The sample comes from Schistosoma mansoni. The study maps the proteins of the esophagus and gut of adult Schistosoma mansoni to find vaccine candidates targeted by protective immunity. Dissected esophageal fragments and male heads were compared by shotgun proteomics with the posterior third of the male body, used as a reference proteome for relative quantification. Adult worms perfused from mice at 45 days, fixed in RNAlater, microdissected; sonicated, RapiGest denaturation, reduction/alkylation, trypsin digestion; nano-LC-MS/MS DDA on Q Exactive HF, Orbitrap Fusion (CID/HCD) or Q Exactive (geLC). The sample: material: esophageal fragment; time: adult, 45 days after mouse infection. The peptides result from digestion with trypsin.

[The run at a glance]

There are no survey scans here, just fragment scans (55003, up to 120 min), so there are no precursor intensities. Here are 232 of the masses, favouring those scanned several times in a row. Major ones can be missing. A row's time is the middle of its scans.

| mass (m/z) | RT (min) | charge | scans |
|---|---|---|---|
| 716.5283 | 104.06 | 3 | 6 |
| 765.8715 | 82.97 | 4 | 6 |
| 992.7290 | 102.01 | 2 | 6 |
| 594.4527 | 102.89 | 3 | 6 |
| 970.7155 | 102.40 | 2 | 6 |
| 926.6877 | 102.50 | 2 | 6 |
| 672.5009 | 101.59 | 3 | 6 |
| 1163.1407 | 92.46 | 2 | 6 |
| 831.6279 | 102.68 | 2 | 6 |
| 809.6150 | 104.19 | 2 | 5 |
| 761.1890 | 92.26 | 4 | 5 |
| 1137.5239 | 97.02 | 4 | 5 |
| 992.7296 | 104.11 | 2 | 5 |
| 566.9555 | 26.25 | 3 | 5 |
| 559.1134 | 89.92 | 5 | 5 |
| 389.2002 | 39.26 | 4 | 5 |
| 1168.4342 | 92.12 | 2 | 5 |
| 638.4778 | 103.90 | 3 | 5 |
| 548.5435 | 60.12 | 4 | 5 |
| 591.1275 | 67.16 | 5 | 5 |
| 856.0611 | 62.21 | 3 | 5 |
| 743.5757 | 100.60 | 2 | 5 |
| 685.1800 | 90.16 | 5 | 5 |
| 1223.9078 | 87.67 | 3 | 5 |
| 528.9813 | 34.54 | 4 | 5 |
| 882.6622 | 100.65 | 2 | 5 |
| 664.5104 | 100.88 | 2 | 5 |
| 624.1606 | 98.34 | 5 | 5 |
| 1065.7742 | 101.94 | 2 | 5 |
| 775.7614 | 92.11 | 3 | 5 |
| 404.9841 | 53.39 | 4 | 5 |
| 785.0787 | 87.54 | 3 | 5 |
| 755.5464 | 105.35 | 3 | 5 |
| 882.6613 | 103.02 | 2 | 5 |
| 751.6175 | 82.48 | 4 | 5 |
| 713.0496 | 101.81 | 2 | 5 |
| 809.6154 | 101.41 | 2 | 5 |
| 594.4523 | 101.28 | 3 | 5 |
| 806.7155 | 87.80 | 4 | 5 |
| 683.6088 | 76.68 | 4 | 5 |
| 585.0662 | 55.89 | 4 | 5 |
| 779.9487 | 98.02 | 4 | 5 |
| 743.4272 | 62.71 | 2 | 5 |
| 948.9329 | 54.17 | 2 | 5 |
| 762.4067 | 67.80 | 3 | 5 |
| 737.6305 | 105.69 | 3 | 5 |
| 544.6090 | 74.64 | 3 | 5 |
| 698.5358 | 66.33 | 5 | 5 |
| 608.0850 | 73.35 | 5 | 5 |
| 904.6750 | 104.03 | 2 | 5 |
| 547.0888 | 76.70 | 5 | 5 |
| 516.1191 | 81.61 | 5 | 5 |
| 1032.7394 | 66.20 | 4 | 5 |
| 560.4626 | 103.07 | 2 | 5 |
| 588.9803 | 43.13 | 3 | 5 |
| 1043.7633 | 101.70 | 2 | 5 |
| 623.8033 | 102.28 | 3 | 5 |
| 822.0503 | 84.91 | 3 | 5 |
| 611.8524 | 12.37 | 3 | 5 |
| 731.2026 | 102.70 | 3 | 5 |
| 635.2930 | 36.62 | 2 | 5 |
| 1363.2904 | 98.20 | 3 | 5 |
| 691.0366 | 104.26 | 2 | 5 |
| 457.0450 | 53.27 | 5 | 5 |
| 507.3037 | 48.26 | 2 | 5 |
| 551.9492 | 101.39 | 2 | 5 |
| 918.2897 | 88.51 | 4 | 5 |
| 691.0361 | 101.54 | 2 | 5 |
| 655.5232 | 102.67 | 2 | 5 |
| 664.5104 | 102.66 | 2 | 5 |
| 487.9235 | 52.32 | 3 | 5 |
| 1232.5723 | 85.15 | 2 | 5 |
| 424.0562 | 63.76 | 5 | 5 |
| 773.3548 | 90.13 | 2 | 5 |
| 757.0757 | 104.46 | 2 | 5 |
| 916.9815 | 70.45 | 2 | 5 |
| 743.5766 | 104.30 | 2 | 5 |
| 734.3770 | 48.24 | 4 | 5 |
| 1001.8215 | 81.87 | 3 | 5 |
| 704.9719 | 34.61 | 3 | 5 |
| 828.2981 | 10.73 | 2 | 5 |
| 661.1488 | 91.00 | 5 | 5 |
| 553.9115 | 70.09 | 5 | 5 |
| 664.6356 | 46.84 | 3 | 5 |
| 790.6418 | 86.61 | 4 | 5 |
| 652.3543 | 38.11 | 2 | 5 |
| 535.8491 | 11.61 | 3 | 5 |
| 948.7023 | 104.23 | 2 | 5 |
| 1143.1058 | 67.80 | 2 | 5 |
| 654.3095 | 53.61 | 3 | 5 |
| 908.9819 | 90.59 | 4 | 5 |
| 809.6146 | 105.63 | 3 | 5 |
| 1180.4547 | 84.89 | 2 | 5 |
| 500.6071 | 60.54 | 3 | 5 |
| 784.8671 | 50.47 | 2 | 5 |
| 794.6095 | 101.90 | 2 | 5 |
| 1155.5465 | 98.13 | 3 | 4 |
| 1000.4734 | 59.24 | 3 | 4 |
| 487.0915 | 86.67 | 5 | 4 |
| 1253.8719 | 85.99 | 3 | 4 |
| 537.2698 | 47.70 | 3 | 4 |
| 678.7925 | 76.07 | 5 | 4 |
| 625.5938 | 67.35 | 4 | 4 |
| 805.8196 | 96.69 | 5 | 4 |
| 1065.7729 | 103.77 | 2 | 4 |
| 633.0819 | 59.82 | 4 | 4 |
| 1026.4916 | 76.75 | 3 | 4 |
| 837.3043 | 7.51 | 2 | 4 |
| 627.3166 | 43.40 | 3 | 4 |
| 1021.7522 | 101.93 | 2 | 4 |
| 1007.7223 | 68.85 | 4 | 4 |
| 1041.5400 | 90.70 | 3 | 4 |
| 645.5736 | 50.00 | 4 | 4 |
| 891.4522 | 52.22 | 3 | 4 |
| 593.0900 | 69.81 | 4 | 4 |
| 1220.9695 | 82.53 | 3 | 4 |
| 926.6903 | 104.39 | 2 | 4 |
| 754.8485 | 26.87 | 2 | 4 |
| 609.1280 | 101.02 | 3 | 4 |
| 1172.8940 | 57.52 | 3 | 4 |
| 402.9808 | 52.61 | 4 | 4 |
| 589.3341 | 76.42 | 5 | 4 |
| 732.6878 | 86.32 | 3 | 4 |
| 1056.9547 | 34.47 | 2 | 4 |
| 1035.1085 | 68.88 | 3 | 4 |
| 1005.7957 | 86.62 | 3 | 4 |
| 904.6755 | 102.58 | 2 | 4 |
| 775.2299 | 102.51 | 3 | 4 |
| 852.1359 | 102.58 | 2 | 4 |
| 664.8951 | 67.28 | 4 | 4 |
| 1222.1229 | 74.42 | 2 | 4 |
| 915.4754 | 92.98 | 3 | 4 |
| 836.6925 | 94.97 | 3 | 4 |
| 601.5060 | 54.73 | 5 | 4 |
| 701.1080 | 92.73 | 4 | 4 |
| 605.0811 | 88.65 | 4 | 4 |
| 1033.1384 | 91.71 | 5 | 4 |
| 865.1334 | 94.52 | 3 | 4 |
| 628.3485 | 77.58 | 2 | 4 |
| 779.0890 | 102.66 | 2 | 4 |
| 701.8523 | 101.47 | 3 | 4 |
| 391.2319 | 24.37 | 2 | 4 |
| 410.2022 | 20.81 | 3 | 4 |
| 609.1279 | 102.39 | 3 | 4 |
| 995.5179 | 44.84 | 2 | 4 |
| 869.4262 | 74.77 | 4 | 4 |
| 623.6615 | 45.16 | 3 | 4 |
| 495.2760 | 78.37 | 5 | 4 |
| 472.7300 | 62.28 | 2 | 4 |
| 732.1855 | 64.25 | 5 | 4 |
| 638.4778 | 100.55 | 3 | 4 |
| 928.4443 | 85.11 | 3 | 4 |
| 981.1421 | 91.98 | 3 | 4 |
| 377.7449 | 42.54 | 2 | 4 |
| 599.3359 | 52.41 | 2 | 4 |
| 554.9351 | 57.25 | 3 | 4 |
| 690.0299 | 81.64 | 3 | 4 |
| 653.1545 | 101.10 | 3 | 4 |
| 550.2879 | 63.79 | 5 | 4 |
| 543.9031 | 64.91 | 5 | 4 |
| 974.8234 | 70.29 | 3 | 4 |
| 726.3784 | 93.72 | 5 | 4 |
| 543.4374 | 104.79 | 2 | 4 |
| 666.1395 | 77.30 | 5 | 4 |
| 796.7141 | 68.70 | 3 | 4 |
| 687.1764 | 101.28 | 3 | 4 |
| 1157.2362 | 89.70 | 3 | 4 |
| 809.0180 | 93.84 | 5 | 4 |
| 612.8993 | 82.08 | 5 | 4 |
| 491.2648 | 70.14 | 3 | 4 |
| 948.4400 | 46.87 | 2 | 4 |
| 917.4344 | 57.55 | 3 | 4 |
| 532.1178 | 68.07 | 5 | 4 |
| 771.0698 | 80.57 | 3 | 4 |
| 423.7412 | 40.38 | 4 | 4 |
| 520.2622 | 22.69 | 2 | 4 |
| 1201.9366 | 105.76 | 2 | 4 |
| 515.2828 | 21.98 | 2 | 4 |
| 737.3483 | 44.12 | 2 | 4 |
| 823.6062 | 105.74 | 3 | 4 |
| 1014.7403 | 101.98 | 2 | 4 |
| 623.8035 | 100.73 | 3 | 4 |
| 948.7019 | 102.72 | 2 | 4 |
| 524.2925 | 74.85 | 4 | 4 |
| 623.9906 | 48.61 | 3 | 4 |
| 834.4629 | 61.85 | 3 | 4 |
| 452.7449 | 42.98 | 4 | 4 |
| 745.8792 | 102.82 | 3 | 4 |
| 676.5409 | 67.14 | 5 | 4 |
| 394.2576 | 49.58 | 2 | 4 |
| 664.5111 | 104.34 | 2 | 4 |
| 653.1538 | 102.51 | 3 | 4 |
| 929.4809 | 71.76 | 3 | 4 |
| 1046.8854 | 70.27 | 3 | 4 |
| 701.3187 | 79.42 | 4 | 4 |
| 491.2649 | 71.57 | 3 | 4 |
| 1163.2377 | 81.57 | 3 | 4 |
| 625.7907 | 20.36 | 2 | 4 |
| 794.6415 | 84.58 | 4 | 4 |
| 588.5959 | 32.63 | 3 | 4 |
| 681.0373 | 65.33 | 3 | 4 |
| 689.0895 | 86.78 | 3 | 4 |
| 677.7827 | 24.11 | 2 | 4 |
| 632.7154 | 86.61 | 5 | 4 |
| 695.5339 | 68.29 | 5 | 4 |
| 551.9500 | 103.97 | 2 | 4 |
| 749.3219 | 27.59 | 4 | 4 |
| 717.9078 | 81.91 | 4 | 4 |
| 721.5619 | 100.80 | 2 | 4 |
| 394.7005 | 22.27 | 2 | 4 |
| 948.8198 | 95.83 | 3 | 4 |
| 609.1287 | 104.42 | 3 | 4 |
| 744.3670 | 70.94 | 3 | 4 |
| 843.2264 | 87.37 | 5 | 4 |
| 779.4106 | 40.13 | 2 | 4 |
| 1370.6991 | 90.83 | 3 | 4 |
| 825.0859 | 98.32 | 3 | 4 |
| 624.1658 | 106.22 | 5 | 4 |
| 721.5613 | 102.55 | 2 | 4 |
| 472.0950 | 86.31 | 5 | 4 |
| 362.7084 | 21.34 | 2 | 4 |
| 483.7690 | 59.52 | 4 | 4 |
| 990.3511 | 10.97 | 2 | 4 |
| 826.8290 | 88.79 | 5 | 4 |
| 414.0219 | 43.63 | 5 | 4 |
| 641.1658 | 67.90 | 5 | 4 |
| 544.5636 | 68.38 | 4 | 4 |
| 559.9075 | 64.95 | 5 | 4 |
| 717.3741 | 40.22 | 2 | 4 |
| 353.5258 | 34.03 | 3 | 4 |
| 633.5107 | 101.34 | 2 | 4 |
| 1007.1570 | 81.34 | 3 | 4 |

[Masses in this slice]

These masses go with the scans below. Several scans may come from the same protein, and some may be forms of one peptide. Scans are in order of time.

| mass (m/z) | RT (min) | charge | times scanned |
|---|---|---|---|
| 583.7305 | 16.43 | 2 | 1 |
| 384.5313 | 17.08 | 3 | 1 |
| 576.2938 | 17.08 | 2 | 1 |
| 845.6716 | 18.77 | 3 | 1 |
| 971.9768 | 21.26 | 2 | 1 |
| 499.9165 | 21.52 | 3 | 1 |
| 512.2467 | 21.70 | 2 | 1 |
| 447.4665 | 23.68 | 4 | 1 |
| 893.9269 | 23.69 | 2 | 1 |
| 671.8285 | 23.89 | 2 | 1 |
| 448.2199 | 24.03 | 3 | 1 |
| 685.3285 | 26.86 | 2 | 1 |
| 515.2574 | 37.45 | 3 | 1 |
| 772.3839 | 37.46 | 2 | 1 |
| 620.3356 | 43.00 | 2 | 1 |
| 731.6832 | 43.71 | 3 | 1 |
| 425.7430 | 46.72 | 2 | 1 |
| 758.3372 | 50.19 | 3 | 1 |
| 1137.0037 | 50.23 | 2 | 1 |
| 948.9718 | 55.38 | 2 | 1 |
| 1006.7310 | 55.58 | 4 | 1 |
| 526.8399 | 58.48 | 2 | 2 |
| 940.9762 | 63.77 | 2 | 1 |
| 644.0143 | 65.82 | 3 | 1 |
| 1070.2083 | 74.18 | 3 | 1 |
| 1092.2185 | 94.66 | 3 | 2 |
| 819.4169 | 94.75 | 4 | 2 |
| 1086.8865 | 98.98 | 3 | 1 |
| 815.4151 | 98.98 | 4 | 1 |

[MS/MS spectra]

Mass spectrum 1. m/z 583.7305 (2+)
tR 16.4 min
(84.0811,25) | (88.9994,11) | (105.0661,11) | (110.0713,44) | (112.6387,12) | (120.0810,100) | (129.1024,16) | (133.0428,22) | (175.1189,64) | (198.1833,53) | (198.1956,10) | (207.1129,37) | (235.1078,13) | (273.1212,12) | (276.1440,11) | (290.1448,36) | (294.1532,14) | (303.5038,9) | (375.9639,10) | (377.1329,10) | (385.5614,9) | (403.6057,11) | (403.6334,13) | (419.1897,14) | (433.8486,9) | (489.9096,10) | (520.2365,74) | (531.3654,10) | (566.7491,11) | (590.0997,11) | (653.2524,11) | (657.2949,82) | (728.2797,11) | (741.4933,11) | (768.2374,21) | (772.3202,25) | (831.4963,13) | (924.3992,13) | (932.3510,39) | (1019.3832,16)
Leading candidate: FSC[+57.0215]DHTEDR, secure, 99%
Protein: Agenet-like domain-containing protein (A0A3Q0KGB7)
Peak labels: {"175.1189": "y1", "290.1448": "y2", "419.1897": "y3", "520.2365": "y4", "657.2949": "y5", "772.3202": "y6", "932.3510": "y7", "1019.3832": "y8", "235.1078": "b2", "273.1212": "y2-NH3", "207.1129": "a2", "110.0713": "imm(H)", "120.0810": "imm(F)", "133.0428": "imm(C(cam))"}

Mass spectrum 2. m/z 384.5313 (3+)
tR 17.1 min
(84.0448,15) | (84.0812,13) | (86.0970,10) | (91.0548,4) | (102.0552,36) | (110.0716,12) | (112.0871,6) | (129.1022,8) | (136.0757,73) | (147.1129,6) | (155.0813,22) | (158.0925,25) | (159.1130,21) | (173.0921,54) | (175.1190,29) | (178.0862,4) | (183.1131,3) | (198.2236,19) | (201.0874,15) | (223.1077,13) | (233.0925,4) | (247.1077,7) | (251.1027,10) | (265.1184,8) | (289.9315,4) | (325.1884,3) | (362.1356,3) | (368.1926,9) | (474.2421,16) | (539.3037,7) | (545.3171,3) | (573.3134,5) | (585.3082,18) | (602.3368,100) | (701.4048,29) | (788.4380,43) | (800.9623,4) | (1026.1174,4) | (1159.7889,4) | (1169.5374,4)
Leading candidate: AEYSVGNQRK, secure, 99%
Protein: 14-3-3 epsilon 2 (Q95W36)
Peak labels: {"147.1129": "y1", "545.3171": "y4", "602.3368": "y5", "701.4048": "y6", "788.4380": "y7", "201.0874": "b2", "129.1022": "y1-H2O", "585.3082": "y5-NH3", "173.0921": "a2", "223.1077": "internal YS-CO", "233.0925": "internal YS-H2O", "251.1027": "internal YS", "84.0448": "imm(E-H2O)", "84.0812": "imm(K-NH3)", "102.0552": "imm(E)", "112.0871": "imm(R-NH3)", "136.0757": "imm(Y)"}

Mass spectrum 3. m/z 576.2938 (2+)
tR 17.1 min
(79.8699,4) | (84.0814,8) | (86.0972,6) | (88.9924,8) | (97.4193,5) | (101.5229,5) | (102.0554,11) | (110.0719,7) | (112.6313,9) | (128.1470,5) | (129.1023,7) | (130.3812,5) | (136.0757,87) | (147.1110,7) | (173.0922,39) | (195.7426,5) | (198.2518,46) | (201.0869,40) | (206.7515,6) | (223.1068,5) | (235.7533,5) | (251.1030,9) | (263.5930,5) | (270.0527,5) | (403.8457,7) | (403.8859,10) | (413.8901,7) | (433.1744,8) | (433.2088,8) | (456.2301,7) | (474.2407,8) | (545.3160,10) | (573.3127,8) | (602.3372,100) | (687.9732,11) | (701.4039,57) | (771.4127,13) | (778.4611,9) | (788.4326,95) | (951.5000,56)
The same neutral mass as scan 2, at another charge and at about the same time. Recurring here: that scan's b2, y1, y4, y5, y6 and y7.
Leading candidate: AEYSVGNQRK, secure, 99%
Protein: 14-3-3 epsilon 2 (Q95W36)
Peak labels: {"147.1110": "y1", "545.3160": "y4", "602.3372": "y5", "701.4039": "y6", "788.4326": "y7", "951.5000": "y8", "201.0869": "b2", "129.1023": "y1-H2O", "771.4127": "y7-NH3", "433.1744": "b4-H2O", "173.0922": "a2", "223.1068": "internal YS-CO", "251.1030": "internal YS", "456.2301": "internal GNQR", "84.0814": "imm(K-NH3)", "102.0554": "imm(E)", "136.0757": "imm(Y)"}

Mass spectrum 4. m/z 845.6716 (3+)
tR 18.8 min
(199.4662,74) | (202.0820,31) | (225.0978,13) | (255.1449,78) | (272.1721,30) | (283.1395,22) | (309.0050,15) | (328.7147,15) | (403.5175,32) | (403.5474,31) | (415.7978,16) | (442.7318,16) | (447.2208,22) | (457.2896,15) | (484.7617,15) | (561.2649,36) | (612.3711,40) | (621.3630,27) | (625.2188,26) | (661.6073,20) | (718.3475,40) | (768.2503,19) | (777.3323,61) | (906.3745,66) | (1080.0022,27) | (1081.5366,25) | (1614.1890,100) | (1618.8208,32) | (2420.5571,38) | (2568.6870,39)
Leading candidate: GGSVTDGDAHEDTSNGEETDNGNEK, uncertain, 60%
Protein: Agenet-like domain-containing protein (A0A3Q0KGB7), if the peptide is right
Peak labels: {"447.2208": "y4", "561.2649": "y5", "777.3323": "y7", "906.3745": "y8", "202.0820": "b3", "283.1395": "b4-H2O"}

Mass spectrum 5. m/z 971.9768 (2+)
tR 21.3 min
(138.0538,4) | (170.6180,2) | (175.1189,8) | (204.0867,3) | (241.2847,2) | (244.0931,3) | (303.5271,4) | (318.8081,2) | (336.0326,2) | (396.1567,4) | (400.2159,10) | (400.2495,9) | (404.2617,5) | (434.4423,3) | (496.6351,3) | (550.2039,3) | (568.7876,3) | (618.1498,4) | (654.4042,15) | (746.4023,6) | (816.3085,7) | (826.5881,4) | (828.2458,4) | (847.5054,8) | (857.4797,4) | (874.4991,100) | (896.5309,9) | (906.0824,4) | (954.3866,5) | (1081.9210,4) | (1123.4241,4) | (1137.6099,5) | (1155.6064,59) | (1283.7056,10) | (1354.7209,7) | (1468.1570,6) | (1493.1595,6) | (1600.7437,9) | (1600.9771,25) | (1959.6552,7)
Leading candidate: ESQDEAKGSDEIHITKR, probable, 90%
Protein: 14-3-3 epsilon 2 (Q95W36)
Peak labels: {"175.1189": "y1", "404.2617": "y3", "654.4042": "y5", "896.5309": "y7", "1155.6064": "y10", "1283.7056": "y11", "1137.6099": "y10-H2O"}

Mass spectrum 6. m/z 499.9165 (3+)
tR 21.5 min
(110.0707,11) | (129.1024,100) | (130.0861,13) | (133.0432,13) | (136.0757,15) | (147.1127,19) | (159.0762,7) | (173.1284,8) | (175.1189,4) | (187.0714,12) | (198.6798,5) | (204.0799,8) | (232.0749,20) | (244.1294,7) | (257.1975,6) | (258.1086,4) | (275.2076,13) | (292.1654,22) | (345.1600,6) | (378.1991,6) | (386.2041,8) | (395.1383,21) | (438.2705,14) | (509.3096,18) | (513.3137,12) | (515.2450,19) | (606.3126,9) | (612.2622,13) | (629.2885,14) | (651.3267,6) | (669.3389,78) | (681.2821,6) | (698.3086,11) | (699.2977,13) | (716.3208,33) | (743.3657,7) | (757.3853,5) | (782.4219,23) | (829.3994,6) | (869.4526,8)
Leading candidate: KDAAENSLC[+57.0215]AYKK, secure, 99%
Protein: 14-3-3 epsilon 2 (Q95W36)
Peak labels: {"147.1127": "y1", "275.2076": "y2", "438.2705": "y3", "509.3096": "y4", "669.3389": "y5", "782.4219": "y6", "869.4526": "y7", "244.1294": "b2", "386.2041": "b4", "515.2450": "b5", "629.2885": "b6", "716.3208": "b7", "829.3994": "b8", "129.1024": "y1-H2O", "130.0861": "y1-NH3", "257.1975": "y2-H2O", "698.3086": "b7-H2O", "699.2977": "b7-NH3", "159.0762": "internal DA-CO", "187.0714": "internal DA", "204.0799": "internal C[+57.0215]A-CO", "232.0749": "internal C[+57.0215]A", "258.1086": "internal DAA", "292.1654": "internal YK", "345.1600": "internal LC[+57.0215]A", "395.1383": "internal C[+57.0215]AY", "133.0432": "imm(C(cam))", "136.0757": "imm(Y)"}

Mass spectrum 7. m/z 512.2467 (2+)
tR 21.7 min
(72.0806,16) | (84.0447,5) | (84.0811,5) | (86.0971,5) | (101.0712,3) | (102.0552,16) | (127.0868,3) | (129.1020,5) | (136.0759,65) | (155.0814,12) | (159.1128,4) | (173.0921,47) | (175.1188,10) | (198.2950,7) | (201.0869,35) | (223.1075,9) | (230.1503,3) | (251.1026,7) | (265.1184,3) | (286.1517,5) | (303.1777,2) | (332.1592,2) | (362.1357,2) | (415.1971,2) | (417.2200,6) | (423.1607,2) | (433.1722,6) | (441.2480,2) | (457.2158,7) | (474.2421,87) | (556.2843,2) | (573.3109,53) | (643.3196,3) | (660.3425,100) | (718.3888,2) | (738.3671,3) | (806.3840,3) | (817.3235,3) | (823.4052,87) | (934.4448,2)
Compared with scan 2, this peptide measures about 128.09 Da lighter. Shared peaks include scan 2's b2. Moved by the same mass: scan 2's y4 to 417.2200 (y3 here), y5 to 474.2421 (y4 here), y6 to 573.3109 (y5 here), y7 to 660.3425 (y6 here).
Leading candidate: AEYSVGNQR, secure, 99%
Protein: 14-3-3 epsilon 2 (Q95W36)
Peak labels: {"175.1188": "y1", "303.1777": "y2", "417.2200": "y3", "474.2421": "y4", "573.3109": "y5", "660.3425": "y6", "823.4052": "y7", "201.0869": "b2", "286.1517": "y2-NH3", "457.2158": "y4-NH3", "556.2843": "y5-NH3", "643.3196": "y6-NH3", "806.3840": "y7-NH3", "934.4448": "y8-H2O", "433.1722": "b4-H2O", "173.0921": "a2", "223.1075": "internal YS-CO", "251.1026": "internal YS", "72.0806": "imm(V)", "84.0447": "imm(E-H2O)", "101.0712": "imm(Q)", "102.0552": "imm(E)", "136.0759": "imm(Y)"}

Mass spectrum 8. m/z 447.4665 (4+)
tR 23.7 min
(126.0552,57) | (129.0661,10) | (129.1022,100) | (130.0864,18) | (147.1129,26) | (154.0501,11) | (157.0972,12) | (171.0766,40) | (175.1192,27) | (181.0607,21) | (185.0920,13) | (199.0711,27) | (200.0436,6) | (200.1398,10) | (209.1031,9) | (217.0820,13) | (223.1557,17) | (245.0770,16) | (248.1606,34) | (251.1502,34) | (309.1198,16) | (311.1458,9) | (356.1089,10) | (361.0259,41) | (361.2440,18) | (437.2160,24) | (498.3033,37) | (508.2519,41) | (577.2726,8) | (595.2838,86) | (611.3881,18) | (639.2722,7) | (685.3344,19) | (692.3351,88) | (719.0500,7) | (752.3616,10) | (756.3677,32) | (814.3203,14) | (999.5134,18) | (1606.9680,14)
Relative to scan 5, the neutral mass is about 156.10 Da lighter. Shifted by that mass: that scan's y3 to 248.1606 (y2 here), y5 to 498.3033 (y4 here), y10 to 999.5134 (y9 here).
Leading candidate: ESQDEAKGSDEIHITK, probable, 90%
Protein: 14-3-3 epsilon 2 (Q95W36)
Peak labels: {"147.1129": "y1", "248.1606": "y2", "361.2440": "y3", "498.3033": "y4", "611.3881": "y5", "999.5134": "y9", "217.0820": "b2", "129.1022": "y1-H2O", "130.0864": "y1-NH3", "199.0711": "b2-H2O"}
Further peaks fit a co-eluting peptide: GGSPSAFDR, 2+, precursor 447.21. Ions: y1 175.1192, y3 437.2160, y4 508.2519, y5 595.2838, y6 692.3351

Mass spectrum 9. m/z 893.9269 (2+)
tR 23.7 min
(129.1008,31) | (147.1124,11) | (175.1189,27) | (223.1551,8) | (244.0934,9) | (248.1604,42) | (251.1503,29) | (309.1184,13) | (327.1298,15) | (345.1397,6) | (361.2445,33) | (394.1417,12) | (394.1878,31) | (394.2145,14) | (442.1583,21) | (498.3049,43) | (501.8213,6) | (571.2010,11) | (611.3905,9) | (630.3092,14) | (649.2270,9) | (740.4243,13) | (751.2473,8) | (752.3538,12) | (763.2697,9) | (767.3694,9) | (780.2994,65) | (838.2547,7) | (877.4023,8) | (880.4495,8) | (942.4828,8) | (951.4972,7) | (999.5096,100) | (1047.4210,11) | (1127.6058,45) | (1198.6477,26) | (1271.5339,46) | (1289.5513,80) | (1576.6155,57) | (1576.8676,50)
The same neutral mass as scan 8, in a different charge state and at about the same time. The peaks in common include scan 8's y1, y2, y3, y4, y5 and y9.
Leading candidate: ESQDEAKGSDEIHITK, secure, 99%
Protein: 14-3-3 epsilon 2 (Q95W36)
Peak labels: {"147.1124": "y1", "248.1604": "y2", "361.2445": "y3", "498.3049": "y4", "611.3905": "y5", "740.4243": "y6", "942.4828": "y8", "999.5096": "y9", "1127.6058": "y10", "1198.6477": "y11", "345.1397": "b3", "1047.4210": "b10", "1289.5513": "b12", "129.1008": "y1-H2O", "327.1298": "b3-H2O", "442.1583": "b4-H2O", "571.2010": "b5-H2O", "1271.5339": "b12-H2O", "223.1551": "internal IH-CO", "244.0934": "internal QD", "251.1503": "internal IH"}

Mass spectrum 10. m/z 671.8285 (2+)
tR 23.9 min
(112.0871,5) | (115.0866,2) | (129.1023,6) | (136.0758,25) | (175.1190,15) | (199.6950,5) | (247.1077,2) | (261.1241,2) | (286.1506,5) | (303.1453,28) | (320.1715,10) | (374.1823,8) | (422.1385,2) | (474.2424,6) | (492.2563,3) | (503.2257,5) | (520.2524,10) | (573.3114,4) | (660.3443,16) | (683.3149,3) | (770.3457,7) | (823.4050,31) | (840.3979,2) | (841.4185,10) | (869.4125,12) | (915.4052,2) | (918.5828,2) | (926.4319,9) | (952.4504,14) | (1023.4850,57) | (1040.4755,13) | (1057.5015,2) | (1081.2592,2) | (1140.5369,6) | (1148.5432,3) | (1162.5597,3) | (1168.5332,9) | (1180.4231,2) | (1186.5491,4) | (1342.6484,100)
Against scan 7, the neutral mass is about 319.16 Da heavier. Shared peaks include scan 7's y1, y4, y5, y6 and y7. Shifted by that mass: scan 7's b2 to 520.2524 (b4 here).
Leading candidate: YRAEYSVGNQR, secure, 99%
Protein: 14-3-3 epsilon 2 (Q95W36)
Peak labels: {"175.1190": "y1", "474.2424": "y4", "573.3114": "y5", "660.3443": "y6", "823.4050": "y7", "952.4504": "y8", "1023.4850": "y9", "320.1715": "b2", "520.2524": "b4", "683.3149": "b5", "770.3457": "b6", "869.4125": "b7", "926.4319": "b8", "1040.4755": "b9", "1168.5332": "b10", "286.1506": "y2-NH3", "1162.5597": "y10-NH3", "303.1453": "b2-NH3", "374.1823": "b3-NH3", "503.2257": "b4-NH3", "492.2563": "a4", "841.4185": "a7", "1140.5369": "a10", "1342.6484": "precursor", "112.0871": "imm(R-NH3)", "136.0758": "imm(Y)"}

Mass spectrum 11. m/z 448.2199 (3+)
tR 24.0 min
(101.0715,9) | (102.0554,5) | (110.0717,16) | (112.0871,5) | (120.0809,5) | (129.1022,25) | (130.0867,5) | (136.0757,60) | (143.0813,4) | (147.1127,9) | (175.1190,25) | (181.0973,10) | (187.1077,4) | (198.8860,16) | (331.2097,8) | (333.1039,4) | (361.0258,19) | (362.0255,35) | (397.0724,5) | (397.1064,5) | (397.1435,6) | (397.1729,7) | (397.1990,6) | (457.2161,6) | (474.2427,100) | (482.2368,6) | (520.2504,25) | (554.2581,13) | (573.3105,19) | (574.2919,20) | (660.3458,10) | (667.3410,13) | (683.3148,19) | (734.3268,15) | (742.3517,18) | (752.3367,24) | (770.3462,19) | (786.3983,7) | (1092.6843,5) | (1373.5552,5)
The same neutral mass as scan 10, at another charge and at about the same time. The peaks in common include that scan's b4, b5, b6, y1, y4, y5 and y6.
Leading candidate: YRAEYSVGNQR, secure, 99%
Protein: 14-3-3 epsilon 2 (Q95W36)
Peak labels: {"175.1190": "y1", "474.2427": "y4", "573.3105": "y5", "660.3458": "y6", "520.2504": "b4", "683.3148": "b5", "770.3462": "b6", "457.2161": "y4-NH3", "752.3367": "b6-H2O", "742.3517": "a6", "187.1077": "internal SV", "101.0715": "imm(Q)", "102.0554": "imm(E)", "112.0871": "imm(R-NH3)", "136.0757": "imm(Y)"}

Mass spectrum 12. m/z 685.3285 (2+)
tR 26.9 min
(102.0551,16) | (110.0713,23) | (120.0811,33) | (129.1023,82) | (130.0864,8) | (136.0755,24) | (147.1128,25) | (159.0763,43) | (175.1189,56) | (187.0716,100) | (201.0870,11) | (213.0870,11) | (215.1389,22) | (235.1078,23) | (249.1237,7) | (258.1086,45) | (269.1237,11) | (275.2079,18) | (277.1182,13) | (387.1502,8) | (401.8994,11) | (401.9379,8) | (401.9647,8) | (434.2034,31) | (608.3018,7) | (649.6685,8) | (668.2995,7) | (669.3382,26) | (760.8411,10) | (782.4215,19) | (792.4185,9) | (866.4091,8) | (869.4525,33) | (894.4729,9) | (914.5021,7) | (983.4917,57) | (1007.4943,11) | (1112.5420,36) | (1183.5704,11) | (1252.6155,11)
Against scan 6, this peptide measures about 128.09 Da lighter. The peaks in common include scan 6's y1, y2, y5, y6 and y7. Shifted by that mass: scan 6's b5 to 387.1502 (b4 here).
Leading candidate: DAAENSLC[+57.0215]AYKK, probable, 90%
Protein: 14-3-3 epsilon 2 (Q95W36)
Peak labels: {"147.1128": "y1", "275.2079": "y2", "669.3382": "y5", "782.4215": "y6", "869.4525": "y7", "983.4917": "y8", "1112.5420": "y9", "1183.5704": "y10", "187.0716": "b2", "258.1086": "b3", "387.1502": "b4", "129.1023": "y1-H2O", "130.0864": "y1-NH3", "159.0763": "a2", "201.0870": "internal AE", "235.1078": "internal AY", "102.0551": "imm(E)", "136.0755": "imm(Y)"}

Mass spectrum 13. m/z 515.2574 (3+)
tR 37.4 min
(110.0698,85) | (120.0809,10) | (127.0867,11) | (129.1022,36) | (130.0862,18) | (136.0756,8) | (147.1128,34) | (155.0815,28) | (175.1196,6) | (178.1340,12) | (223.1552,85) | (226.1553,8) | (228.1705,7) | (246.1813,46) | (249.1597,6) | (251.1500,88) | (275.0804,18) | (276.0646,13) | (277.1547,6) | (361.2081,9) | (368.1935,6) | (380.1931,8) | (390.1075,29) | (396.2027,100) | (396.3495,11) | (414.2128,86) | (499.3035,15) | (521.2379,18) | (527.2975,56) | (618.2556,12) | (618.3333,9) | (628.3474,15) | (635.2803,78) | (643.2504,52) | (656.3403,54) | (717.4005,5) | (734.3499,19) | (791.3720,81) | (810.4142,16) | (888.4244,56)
Leading candidate: HIYLEPGVNC[+57.0215]DVK, secure, 99%
Protein: Small ribosomal subunit protein uS10 (Q15EU0)
Peak labels: {"147.1128": "y1", "246.1813": "y2", "361.2081": "y3", "521.2379": "y4", "635.2803": "y5", "734.3499": "y6", "791.3720": "y7", "888.4244": "y8", "251.1500": "b2", "414.2128": "b3", "527.2975": "b4", "656.3403": "b5", "810.4142": "b7", "129.1022": "y1-H2O", "130.0862": "y1-NH3", "228.1705": "y2-H2O", "618.2556": "y5-NH3", "396.2027": "b3-H2O", "368.1935": "b6-H2O++", "223.1552": "a2", "499.3035": "a4", "628.3474": "a5", "127.0867": "internal PG-CO", "155.0815": "internal PG", "249.1597": "internal IY-CO", "275.0804": "internal NC[+57.0215]", "276.0646": "internal C[+57.0215]D", "277.1547": "internal IY", "390.1075": "internal NC[+57.0215]D", "643.2504": "internal PGVNC[+57.0215]D", "110.0698": "imm(H)", "136.0756": "imm(Y)"}

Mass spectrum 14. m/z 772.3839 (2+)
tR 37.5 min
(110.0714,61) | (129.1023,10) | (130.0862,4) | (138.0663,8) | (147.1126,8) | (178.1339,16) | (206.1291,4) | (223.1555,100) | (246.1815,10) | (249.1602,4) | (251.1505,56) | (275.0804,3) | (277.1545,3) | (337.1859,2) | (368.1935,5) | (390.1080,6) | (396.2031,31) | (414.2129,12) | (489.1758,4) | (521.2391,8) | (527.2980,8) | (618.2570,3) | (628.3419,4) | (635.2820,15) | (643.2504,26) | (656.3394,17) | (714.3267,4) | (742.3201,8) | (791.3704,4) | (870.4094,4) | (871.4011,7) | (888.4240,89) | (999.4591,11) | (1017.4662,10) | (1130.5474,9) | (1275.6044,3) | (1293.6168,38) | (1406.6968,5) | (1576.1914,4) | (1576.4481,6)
Same neutral mass as scan 13, in a different charge state and at about the same time. Recurring here: that scan's b4, b5, y1, y2, y4, y5, y7 and y8.
Leading candidate: HIYLEPGVNC[+57.0215]DVK, secure, 99%
Protein: Small ribosomal subunit protein uS10 (Q15EU0)
Peak labels: {"147.1126": "y1", "246.1815": "y2", "521.2391": "y4", "635.2820": "y5", "791.3704": "y7", "888.4240": "y8", "1017.4662": "y9", "1130.5474": "y10", "1293.6168": "y11", "1406.6968": "y12", "251.1505": "b2", "414.2129": "b3", "527.2980": "b4", "656.3394": "b5", "129.1023": "y1-H2O", "130.0862": "y1-NH3", "618.2570": "y5-NH3", "870.4094": "y8-H2O", "871.4011": "y8-NH3", "999.4591": "y9-H2O", "1275.6044": "y11-H2O", "396.2031": "b3-H2O", "368.1935": "b6-H2O++", "223.1555": "a2", "628.3419": "a5", "249.1602": "internal IY-CO", "275.0804": "internal NC[+57.0215]", "277.1545": "internal IY", "390.1080": "internal NC[+57.0215]D", "489.1758": "internal VNC[+57.0215]D", "643.2504": "internal PGVNC[+57.0215]D", "110.0714": "imm(H)"}

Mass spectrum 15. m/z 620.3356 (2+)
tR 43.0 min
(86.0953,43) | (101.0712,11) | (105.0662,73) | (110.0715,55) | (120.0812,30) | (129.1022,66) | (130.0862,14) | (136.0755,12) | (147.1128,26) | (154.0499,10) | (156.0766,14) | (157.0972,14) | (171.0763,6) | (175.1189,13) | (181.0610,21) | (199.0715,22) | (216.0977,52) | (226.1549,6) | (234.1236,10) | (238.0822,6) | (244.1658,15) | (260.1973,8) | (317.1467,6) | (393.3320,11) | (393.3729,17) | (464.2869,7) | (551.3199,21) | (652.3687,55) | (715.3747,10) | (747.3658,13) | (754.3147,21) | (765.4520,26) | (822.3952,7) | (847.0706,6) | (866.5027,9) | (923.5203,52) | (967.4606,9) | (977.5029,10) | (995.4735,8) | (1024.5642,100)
Leading candidate: SQTGTLTSGFIK, secure, 99%
Protein: Agenet-like domain-containing protein (A0A3Q0KGB7)
Peak labels: {"147.1128": "y1", "260.1973": "y2", "464.2869": "y4", "551.3199": "y5", "652.3687": "y6", "765.4520": "y7", "866.5027": "y8", "923.5203": "y9", "1024.5642": "y10", "216.0977": "b2", "317.1467": "b3", "129.1022": "y1-H2O", "130.0862": "y1-NH3", "199.0715": "b2-NH3", "86.0953": "imm(L/I)", "101.0712": "imm(Q)", "120.0812": "imm(F)"}

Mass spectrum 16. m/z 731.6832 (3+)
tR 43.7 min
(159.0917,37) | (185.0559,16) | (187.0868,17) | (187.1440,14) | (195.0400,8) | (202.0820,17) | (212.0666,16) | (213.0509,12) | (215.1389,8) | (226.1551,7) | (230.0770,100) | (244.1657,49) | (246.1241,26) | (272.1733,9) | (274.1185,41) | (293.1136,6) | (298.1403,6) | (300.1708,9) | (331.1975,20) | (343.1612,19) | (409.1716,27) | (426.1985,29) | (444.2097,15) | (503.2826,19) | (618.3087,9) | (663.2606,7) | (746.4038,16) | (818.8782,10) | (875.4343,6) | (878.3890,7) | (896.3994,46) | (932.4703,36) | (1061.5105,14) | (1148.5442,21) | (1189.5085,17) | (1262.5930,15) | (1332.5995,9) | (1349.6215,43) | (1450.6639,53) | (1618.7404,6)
Leading candidate: DNLTLWTSNSEGEKDTASPK, secure, 99%
Protein: 14-3-3 epsilon 2 (Q95W36)
Peak labels: {"244.1657": "y2", "331.1975": "y3", "503.2826": "y5", "618.3087": "y6", "746.4038": "y7", "932.4703": "y9", "1061.5105": "y10", "1148.5442": "y11", "1262.5930": "y12", "1349.6215": "y13", "1450.6639": "y14", "818.8782": "y15++", "230.0770": "b2", "343.1612": "b3", "444.2097": "b4", "896.3994": "b16++", "226.1551": "y2-H2O", "1332.5995": "y13-NH3", "1618.7404": "y15-H2O", "212.0666": "b2-H2O", "213.0509": "b2-NH3", "426.1985": "b4-H2O", "202.0820": "a2", "187.1440": "internal LT-CO", "215.1389": "internal LT", "272.1733": "internal LW-CO", "300.1708": "internal LW", "159.0917": "imm(W)"}

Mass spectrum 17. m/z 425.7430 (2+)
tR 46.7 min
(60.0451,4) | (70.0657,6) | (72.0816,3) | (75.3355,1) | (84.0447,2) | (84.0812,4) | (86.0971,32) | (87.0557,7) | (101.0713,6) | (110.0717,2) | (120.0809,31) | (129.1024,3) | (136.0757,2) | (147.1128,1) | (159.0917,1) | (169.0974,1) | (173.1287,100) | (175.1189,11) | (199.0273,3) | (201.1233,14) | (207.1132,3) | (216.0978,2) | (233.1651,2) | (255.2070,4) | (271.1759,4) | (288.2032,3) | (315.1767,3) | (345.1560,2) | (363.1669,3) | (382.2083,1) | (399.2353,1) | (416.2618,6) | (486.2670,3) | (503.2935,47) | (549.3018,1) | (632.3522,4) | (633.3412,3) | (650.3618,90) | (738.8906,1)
Leading candidate: SLFSQLR, secure, 99%
Protein: Agenet-like domain-containing protein (A0A3Q0KGB7)
Peak labels: {"175.1189": "y1", "288.2032": "y2", "416.2618": "y3", "503.2935": "y4", "650.3618": "y5", "201.1233": "b2", "271.1759": "y2-NH3", "399.2353": "y3-NH3", "486.2670": "y4-NH3", "632.3522": "y5-H2O", "633.3412": "y5-NH3", "60.0451": "a1", "173.1287": "a2", "216.0978": "internal SQ", "345.1560": "internal FSQ-H2O", "363.1669": "internal FSQ", "84.0447": "imm(Q-NH3)", "86.0971": "imm(L/I)", "101.0713": "imm(Q)", "120.0809": "imm(F)"}

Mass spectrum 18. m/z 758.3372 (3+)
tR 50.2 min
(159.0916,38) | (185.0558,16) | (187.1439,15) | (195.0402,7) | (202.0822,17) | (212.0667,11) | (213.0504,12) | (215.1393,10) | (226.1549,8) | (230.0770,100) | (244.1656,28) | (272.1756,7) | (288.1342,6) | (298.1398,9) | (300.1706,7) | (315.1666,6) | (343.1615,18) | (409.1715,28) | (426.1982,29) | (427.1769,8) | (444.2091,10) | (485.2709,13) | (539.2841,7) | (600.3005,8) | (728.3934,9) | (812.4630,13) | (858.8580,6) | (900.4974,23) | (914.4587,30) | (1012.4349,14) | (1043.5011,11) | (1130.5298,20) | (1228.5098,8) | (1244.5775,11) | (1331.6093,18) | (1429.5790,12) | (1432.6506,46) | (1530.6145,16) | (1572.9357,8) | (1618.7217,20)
Relative to scan 16, this peptide measures about 79.96 Da heavier. Shared peaks include scan 16's b2, b3, b4 and y2. Shifted by that mass, divided by the ion's charge: scan 16's y9 to 1012.4349, y11 to 1228.5098, y13 to 1429.5790, y15++ to 858.8580.
Leading candidate: DNLTLWTSNSEGEKDTAS[+79.9663]PK, probable, 90%
Protein: 14-3-3 epsilon 2 (Q95W36)
Peak labels: {"244.1656": "y2", "1012.4349": "y9", "1228.5098": "y11", "1429.5790": "y13", "858.8580": "y15++", "230.0770": "b2", "343.1615": "b3", "444.2091": "b4", "226.1549": "y2-H2O", "485.2709": "y5-H3PO4", "600.3005": "y6-H3PO4", "728.3934": "y7-H3PO4", "914.4587": "y9-H3PO4", "1043.5011": "y10-H3PO4", "1130.5298": "y11-H3PO4", "1244.5775": "y12-H3PO4", "1331.6093": "y13-H3PO4", "1432.6506": "y14-H3PO4", "1618.7217": "y15-H3PO4", "212.0667": "b2-H2O", "213.0504": "b2-NH3", "426.1982": "b4-H2O", "539.2841": "b5-H2O", "202.0822": "a2", "315.1666": "a3", "187.1439": "internal LT-CO", "215.1393": "internal LT", "272.1756": "internal LW-CO", "288.1342": "internal WT", "300.1706": "internal LW", "159.0916": "imm(W)"}

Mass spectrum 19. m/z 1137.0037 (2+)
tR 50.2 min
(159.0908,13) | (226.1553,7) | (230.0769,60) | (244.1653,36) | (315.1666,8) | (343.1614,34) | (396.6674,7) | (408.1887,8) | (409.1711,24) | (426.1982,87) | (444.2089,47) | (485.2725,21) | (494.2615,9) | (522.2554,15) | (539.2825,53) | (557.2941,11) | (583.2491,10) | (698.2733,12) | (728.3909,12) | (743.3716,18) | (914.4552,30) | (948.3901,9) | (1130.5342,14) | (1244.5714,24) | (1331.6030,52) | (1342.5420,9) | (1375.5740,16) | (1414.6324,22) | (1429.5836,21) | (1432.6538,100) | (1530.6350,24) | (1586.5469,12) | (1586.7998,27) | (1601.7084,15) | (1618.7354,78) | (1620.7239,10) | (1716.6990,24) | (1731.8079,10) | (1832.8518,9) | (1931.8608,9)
Same neutral mass as scan 18, in a different charge state and at about the same time. Shared peaks include scan 18's b2, b3, b4, y2 and y13.
Leading candidate: DNLTLWTSNSEGEKDTAS[+79.9663]PK, probable, 95%
Protein: 14-3-3 epsilon 2 (Q95W36)
Peak labels: {"244.1653": "y2", "583.2491": "y5", "698.2733": "y6", "1342.5420": "y12", "1429.5836": "y13", "1530.6350": "y14", "1716.6990": "y15", "230.0769": "b2", "343.1614": "b3", "444.2089": "b4", "557.2941": "b5", "743.3716": "b6", "226.1553": "y2-H2O", "485.2725": "y5-H3PO4", "728.3909": "y7-H3PO4", "914.4552": "y9-H3PO4", "522.2554": "y10-H3PO4++", "1130.5342": "y11-H3PO4", "1244.5714": "y12-H3PO4", "1331.6030": "y13-H3PO4", "1432.6538": "y14-H3PO4", "1618.7354": "y15-H3PO4", "1731.8079": "y16-H3PO4", "1832.8518": "y17-H3PO4", "426.1982": "b4-H2O", "539.2825": "b5-H2O", "1931.8608": "b18-H3PO4", "315.1666": "a3", "159.0908": "imm(W)"}

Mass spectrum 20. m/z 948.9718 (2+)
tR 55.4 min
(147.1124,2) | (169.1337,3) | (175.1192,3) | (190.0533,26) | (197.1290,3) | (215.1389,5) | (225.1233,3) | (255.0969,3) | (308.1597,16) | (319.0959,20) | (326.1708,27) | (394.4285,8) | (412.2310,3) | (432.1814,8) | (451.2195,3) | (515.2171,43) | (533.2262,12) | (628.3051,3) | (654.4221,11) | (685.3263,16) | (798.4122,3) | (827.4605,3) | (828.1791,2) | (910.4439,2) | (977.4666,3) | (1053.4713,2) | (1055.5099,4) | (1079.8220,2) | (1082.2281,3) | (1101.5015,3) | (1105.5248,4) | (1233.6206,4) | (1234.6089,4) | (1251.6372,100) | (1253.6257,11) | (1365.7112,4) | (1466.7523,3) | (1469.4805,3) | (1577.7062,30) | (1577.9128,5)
Leading candidate: [+42.0106]-M[+15.9949]ELTIPVEQIGSEHQK, secure, 99%
Protein: Agenet-like domain-containing protein (A0A3Q0KGB7)
Peak labels: {"147.1124": "y1", "412.2310": "y3", "628.3051": "y5", "685.3263": "y6", "798.4122": "y7", "1055.5099": "y9", "1251.6372": "y11", "190.0533": "b1", "319.0959": "b2", "432.1814": "b3", "533.2262": "b4", "1233.6206": "y11-H2O", "1234.6089": "y11-NH3", "255.0969": "b2-CH4SO", "515.2171": "b4-H2O", "169.1337": "internal PV-CO", "197.1290": "internal PV", "215.1389": "internal LT", "308.1597": "internal PVE-H2O", "326.1708": "internal PVE"}

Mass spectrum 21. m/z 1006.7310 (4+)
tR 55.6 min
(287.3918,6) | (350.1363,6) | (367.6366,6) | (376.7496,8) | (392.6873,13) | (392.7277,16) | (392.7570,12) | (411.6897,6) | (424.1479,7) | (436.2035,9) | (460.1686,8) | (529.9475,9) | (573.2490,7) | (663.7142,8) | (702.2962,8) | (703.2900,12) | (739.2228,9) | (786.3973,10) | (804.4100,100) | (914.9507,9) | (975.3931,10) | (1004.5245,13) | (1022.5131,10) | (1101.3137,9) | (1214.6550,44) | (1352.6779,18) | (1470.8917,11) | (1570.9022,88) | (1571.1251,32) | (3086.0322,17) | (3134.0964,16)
Leading candidate: GETGDLELSNSGELDVEDGDAPAIHC[+57.0215]KPISIPATVSSDK, uncertain, 60%
Protein: Agenet-like domain-containing protein (A0A3Q0KGB7), if the peptide is right
Peak labels: {"436.2035": "y4", "804.4100": "y8", "1004.5245": "y10", "1214.6550": "y12", "460.1686": "b5", "573.2490": "b6", "702.2962": "b7", "786.3973": "y8-H2O"}

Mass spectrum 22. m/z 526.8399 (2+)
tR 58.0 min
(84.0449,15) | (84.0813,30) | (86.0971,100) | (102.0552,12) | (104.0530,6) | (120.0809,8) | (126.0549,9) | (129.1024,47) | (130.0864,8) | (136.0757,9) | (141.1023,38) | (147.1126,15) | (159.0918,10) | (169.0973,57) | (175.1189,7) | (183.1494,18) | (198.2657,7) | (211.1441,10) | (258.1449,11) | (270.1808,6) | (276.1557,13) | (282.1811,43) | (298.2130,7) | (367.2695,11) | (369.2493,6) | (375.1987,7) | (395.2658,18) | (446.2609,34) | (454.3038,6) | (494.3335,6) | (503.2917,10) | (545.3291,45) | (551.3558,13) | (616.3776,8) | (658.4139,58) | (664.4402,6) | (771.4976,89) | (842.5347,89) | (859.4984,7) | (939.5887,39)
Leading candidate: IPALLVGIEK, secure, 99%
Protein: Agenet-like domain-containing protein (A0A3Q0KGB7)
Peak labels: {"147.1126": "y1", "276.1557": "y2", "446.2609": "y4", "545.3291": "y5", "658.4139": "y6", "771.4976": "y7", "842.5347": "y8", "939.5887": "y9", "211.1441": "b2", "282.1811": "b3", "395.2658": "b4", "664.4402": "b7", "129.1024": "y1-H2O", "130.0864": "y1-NH3", "258.1449": "y2-H2O", "183.1494": "a2", "367.2695": "a4", "141.1023": "internal PA-CO", "169.0973": "internal PA", "270.1808": "internal LVG", "298.2130": "internal ALL", "494.3335": "internal PALLV", "551.3558": "internal PALLVG", "84.0449": "imm(E-H2O)", "84.0813": "imm(K-NH3)", "86.0971": "imm(L/I)", "102.0552": "imm(E)"}

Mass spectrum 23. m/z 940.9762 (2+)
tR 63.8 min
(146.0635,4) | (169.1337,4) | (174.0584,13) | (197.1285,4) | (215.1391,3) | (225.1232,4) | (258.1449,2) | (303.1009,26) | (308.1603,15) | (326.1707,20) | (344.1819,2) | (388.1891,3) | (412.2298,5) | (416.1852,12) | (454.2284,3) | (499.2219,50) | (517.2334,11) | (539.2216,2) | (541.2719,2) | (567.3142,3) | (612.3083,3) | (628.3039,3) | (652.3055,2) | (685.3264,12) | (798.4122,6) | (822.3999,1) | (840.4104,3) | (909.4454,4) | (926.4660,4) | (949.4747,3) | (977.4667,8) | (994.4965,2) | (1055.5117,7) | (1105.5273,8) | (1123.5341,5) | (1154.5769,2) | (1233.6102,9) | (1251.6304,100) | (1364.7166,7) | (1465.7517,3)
Relative to scan 20, the neutral mass is about 15.99 Da lighter. The peaks in common include that scan's y3, y5, y6, y7, y9 and y11. Shifted by that mass: scan 20's b1 to 174.0584, b2 to 303.1009, b3 to 416.1852, b4 to 517.2334.
Leading candidate: [+42.0106]-MELTIPVEQIGSEHQK, secure, 99%
Protein: Agenet-like domain-containing protein (A0A3Q0KGB7)
Peak labels: {"412.2298": "y3", "541.2719": "y4", "628.3039": "y5", "685.3264": "y6", "798.4122": "y7", "926.4660": "y8", "1055.5117": "y9", "1154.5769": "y10", "1251.6304": "y11", "1364.7166": "y12", "1465.7517": "y13", "174.0584": "b1", "303.1009": "b2", "416.1852": "b3", "517.2334": "b4", "258.1449": "y2-NH3", "909.4454": "y8-NH3", "1233.6102": "y11-H2O", "499.2219": "b4-H2O", "612.3083": "b5-H2O", "146.0635": "a1", "388.1891": "a3", "169.1337": "internal PV-CO", "197.1285": "internal PV", "215.1391": "internal LT", "308.1603": "internal PVE-H2O", "326.1707": "internal PVE", "344.1819": "internal ELT", "454.2284": "internal PVEQ", "567.3142": "internal PVEQI"}

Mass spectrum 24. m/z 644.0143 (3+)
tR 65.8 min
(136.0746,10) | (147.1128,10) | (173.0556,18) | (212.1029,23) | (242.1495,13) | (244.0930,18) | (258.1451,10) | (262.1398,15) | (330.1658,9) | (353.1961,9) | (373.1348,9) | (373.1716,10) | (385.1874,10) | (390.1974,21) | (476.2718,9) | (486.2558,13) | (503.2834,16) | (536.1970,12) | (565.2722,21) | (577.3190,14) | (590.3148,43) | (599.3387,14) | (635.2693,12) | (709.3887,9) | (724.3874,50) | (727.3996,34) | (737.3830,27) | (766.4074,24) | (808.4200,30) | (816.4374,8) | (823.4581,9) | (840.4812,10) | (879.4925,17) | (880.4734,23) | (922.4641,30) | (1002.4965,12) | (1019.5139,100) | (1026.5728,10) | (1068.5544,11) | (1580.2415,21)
Leading candidate: VGLSELQLAPNAFSINEK, secure, 99%
Protein: Agenet-like domain-containing protein (A0A3Q0KGB7)
Peak labels: {"147.1128": "y1", "390.1974": "y3", "503.2834": "y4", "590.3148": "y5", "737.3830": "y6", "808.4200": "y7", "922.4641": "y8", "1019.5139": "y9", "486.2558": "b5", "599.3387": "b6", "727.3996": "b7", "840.4812": "b8", "258.1451": "y2-H2O", "373.1716": "y3-NH3", "1002.4965": "y9-NH3", "709.3887": "b7-H2O", "823.4581": "b8-NH3", "212.1029": "internal PN", "242.1495": "internal LQ", "330.1658": "internal LSE"}
Further peaks fit a co-eluting peptide: DGAEYVVESTGVFTTIDK, 3+, precursor 644.31. Ions: b2 173.0556, b3 244.0930, y2 262.1398, b4 373.1348, y4 476.2718, b5 536.1970, y5 577.3190, b6 635.2693, y6 724.3874, y8 880.4734, y10 1068.5544

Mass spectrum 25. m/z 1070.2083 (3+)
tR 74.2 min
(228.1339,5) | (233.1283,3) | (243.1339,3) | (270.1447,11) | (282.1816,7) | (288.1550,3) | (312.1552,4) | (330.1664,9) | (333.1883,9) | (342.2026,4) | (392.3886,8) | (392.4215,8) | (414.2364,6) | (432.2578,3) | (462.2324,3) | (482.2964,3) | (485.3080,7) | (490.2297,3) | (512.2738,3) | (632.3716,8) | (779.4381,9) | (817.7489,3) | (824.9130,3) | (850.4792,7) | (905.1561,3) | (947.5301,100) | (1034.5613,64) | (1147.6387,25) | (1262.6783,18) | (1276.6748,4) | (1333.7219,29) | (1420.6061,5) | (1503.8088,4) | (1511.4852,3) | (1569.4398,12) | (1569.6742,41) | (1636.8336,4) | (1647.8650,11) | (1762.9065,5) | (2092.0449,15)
Leading candidate: LSVNLDGYLDDNKNSGGIADLSPAFSLVGTR, probable, 90%
Protein: Agenet-like domain-containing protein (A0A3Q0KGB7)
Peak labels: {"333.1883": "y3", "432.2578": "y4", "632.3716": "y6", "779.4381": "y7", "850.4792": "y8", "947.5301": "y9", "1034.5613": "y10", "1147.6387": "y11", "1262.6783": "y12", "1333.7219": "y13", "1503.8088": "y15", "1647.8650": "y17", "414.2364": "b4", "282.1816": "b3-H2O", "228.1339": "internal NL"}

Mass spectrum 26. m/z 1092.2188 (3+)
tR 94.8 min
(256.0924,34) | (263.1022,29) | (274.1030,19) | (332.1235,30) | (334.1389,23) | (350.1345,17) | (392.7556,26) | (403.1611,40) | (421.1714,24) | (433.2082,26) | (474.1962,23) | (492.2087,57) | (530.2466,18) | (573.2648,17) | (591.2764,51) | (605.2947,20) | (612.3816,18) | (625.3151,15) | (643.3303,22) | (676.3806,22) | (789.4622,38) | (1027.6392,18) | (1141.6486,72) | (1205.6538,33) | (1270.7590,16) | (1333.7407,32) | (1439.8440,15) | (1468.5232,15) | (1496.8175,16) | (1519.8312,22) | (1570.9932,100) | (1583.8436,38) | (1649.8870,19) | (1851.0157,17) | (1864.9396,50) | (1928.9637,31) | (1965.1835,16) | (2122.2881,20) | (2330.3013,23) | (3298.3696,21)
Leading candidate: VAFDSAIAELDTLSEESYKDSTIIM[+15.9949]QLLR, probable, 90%
Protein: 14-3-3 epsilon 2 (Q95W36)
Peak labels: {"676.3806": "y5", "789.4622": "y6", "1205.6538": "y10", "1333.7407": "y11", "1496.8175": "y12", "1583.8436": "y13", "1928.9637": "y16", "433.2082": "b4", "591.2764": "b6", "612.3816": "y5-CH4SO", "1141.6486": "y10-CH4SO", "573.2648": "b6-H2O", "256.0924": "internal DSA-H2O", "274.1030": "internal DSA", "332.1235": "internal FDS-H2O", "334.1389": "internal AFD", "350.1345": "internal FDS", "421.1714": "internal AFDS"}

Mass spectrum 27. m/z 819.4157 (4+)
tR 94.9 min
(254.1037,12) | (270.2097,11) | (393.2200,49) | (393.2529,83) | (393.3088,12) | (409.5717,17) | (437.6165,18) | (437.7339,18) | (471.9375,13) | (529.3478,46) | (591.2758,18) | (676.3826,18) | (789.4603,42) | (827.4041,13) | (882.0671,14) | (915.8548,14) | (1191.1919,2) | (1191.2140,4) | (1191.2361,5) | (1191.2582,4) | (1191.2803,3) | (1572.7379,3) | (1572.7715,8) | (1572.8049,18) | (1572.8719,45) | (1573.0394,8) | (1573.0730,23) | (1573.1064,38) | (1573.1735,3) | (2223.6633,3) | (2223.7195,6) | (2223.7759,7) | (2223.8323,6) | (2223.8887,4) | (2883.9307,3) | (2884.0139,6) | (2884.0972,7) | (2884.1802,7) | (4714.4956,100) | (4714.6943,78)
Same neutral mass as scan 26, at another charge and at about the same time. Recurring here: that scan's b6, y5 and y6.
Leading candidate: VAFDSAIAELDTLSEESYKDSTIIM[+15.9949]QLLR, uncertain, 60%
Protein: 14-3-3 epsilon 2 (Q95W36), if the peptide is right
Peak labels: {"529.3478": "y4", "676.3826": "y5", "789.4603": "y6", "591.2758": "b6"}

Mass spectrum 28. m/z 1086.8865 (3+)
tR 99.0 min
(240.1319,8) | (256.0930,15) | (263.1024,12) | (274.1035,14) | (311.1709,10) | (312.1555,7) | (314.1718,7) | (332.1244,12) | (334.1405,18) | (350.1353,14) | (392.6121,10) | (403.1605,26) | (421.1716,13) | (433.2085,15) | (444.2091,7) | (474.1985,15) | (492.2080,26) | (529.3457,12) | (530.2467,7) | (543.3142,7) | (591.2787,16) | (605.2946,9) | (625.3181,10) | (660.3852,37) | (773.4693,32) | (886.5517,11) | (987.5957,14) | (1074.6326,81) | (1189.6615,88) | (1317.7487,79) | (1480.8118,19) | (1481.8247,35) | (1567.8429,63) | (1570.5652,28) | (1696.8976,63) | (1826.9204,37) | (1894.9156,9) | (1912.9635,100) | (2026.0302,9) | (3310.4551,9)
Relative to scan 26, this peptide measures about 16.00 Da lighter. Recurring here: scan 26's b4 and b6. Shifted by that mass: that scan's y5 to 660.3852, y6 to 773.4693, y10 to 1189.6615, y11 to 1317.7487, y12 to 1480.8118.
Leading candidate: VAFDSAIAELDTLSEESYKDSTIIMQLLR, secure, 99%
Protein: 14-3-3 epsilon 2 (Q95W36)
Peak labels: {"529.3457": "y4", "660.3852": "y5", "773.4693": "y6", "886.5517": "y7", "987.5957": "y8", "1074.6326": "y9", "1189.6615": "y10", "1317.7487": "y11", "1480.8118": "y12", "1567.8429": "y13", "1696.8976": "y14", "1912.9635": "y16", "2026.0302": "y17", "433.2085": "b4", "591.2787": "b6", "256.0930": "internal DSA-H2O", "263.1024": "internal FD", "274.1035": "internal DSA", "314.1718": "internal IAE", "332.1244": "internal FDS-H2O", "334.1405": "internal AFD", "350.1353": "internal FDS", "421.1716": "internal AFDS"}

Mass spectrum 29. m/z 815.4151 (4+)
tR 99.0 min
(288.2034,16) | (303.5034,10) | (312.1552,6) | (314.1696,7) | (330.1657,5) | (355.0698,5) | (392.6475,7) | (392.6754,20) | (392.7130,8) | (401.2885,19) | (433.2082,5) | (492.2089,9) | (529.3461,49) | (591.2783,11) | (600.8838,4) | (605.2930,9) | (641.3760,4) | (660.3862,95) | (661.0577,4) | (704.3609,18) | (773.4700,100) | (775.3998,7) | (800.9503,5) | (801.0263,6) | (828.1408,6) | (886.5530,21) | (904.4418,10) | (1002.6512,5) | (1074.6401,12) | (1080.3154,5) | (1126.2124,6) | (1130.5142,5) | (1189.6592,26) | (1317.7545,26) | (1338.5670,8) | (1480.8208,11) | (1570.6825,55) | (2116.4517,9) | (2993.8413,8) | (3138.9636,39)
Same neutral mass as scan 28, in a different charge state and at about the same time. Recurring here: scan 28's y4, y5, y6, y7, y9, y10, y11 and y12.
Leading candidate: VAFDSAIAELDTLSEESYKDSTIIMQLLR, secure, 99%
Protein: 14-3-3 epsilon 2 (Q95W36)
Peak labels: {"288.2034": "y2", "401.2885": "y3", "529.3461": "y4", "660.3862": "y5", "773.4700": "y6", "886.5530": "y7", "1074.6401": "y9", "1189.6592": "y10", "1317.7545": "y11", "1480.8208": "y12", "433.2082": "b4", "591.2783": "b6", "704.3609": "b7", "775.3998": "b8", "904.4418": "b9", "312.1552": "internal LDT-H2O", "314.1696": "internal IAE", "330.1657": "internal LDT"}

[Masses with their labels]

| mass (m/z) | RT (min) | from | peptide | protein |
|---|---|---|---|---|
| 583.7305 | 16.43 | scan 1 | FSC[+57.0215]DHTEDR | Agenet-like domain-containing protein (A0A3Q0KGB7) |
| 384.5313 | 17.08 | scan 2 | AEYSVGNQRK | 14-3-3 epsilon 2 (Q95W36) |
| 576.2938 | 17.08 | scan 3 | AEYSVGNQRK | 14-3-3 epsilon 2 (Q95W36) |
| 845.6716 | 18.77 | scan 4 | GGSVTDGDAHEDTSNGEETDNGNEK (uncertain) | Agenet-like domain-containing protein (A0A3Q0KGB7), if the peptide is right |
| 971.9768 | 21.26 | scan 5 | ESQDEAKGSDEIHITKR | 14-3-3 epsilon 2 (Q95W36) |
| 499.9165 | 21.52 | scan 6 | KDAAENSLC[+57.0215]AYKK | 14-3-3 epsilon 2 (Q95W36) |
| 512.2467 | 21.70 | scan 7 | AEYSVGNQR | 14-3-3 epsilon 2 (Q95W36) |
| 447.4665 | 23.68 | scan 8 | ESQDEAKGSDEIHITK | 14-3-3 epsilon 2 (Q95W36) |
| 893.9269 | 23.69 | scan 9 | ESQDEAKGSDEIHITK | 14-3-3 epsilon 2 (Q95W36) |
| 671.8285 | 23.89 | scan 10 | YRAEYSVGNQR | 14-3-3 epsilon 2 (Q95W36) |
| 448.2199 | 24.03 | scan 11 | YRAEYSVGNQR | 14-3-3 epsilon 2 (Q95W36) |
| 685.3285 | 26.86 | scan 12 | DAAENSLC[+57.0215]AYKK | 14-3-3 epsilon 2 (Q95W36) |
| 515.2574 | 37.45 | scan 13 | HIYLEPGVNC[+57.0215]DVK | Small ribosomal subunit protein uS10 (Q15EU0) |
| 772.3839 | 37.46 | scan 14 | HIYLEPGVNC[+57.0215]DVK | Small ribosomal subunit protein uS10 (Q15EU0) |
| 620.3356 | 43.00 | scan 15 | SQTGTLTSGFIK | Agenet-like domain-containing protein (A0A3Q0KGB7) |
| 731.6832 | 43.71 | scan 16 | DNLTLWTSNSEGEKDTASPK | 14-3-3 epsilon 2 (Q95W36) |
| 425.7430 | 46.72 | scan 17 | SLFSQLR | Agenet-like domain-containing protein (A0A3Q0KGB7) |
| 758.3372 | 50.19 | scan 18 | DNLTLWTSNSEGEKDTAS[+79.9663]PK | 14-3-3 epsilon 2 (Q95W36) |
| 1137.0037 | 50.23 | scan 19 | DNLTLWTSNSEGEKDTAS[+79.9663]PK | 14-3-3 epsilon 2 (Q95W36) |
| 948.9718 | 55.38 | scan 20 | [+42.0106]-M[+15.9949]ELTIPVEQIGSEHQK | Agenet-like domain-containing protein (A0A3Q0KGB7) |
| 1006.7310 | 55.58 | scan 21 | GETGDLELSNSGELDVEDGDAPAIHC[+57.0215]KPISIPATVSSDK (uncertain) | Agenet-like domain-containing protein (A0A3Q0KGB7), if the peptide is right |
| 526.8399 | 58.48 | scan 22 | IPALLVGIEK | Agenet-like domain-containing protein (A0A3Q0KGB7) |
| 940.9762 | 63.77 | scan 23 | [+42.0106]-MELTIPVEQIGSEHQK | Agenet-like domain-containing protein (A0A3Q0KGB7) |
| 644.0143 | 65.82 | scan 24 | VGLSELQLAPNAFSINEK | Agenet-like domain-containing protein (A0A3Q0KGB7) |
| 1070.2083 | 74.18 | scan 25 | LSVNLDGYLDDNKNSGGIADLSPAFSLVGTR | Agenet-like domain-containing protein (A0A3Q0KGB7) |
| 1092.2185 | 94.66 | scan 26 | VAFDSAIAELDTLSEESYKDSTIIM[+15.9949]QLLR | 14-3-3 epsilon 2 (Q95W36) |
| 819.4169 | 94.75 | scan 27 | VAFDSAIAELDTLSEESYKDSTIIM[+15.9949]QLLR (uncertain) | 14-3-3 epsilon 2 (Q95W36), if the peptide is right |
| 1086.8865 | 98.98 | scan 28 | VAFDSAIAELDTLSEESYKDSTIIMQLLR | 14-3-3 epsilon 2 (Q95W36) |
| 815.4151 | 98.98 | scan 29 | VAFDSAIAELDTLSEESYKDSTIIMQLLR | 14-3-3 epsilon 2 (Q95W36) |

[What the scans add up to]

- Scans 1, 15, 17, 20, 22, 23, 24 and 25: 7 peptides of Agenet-like domain-containing protein (A0A3Q0KGB7). These scans cover residues 1-26, 42-59, 188-208, 583-613 and 642-648 of its 799 residues. Scans 4 and 21 may belong here too.
- Scans 2, 3, 5, 6, 7, 8, 9, 10, 11, 12, 16, 18, 19, 26, 28 and 29: 9 peptides of 14-3-3 epsilon 2 (Q95W36). These scans cover residues 69-85, 132-155 and 197-245 of its 249 residues. Scan 27 may belong here too.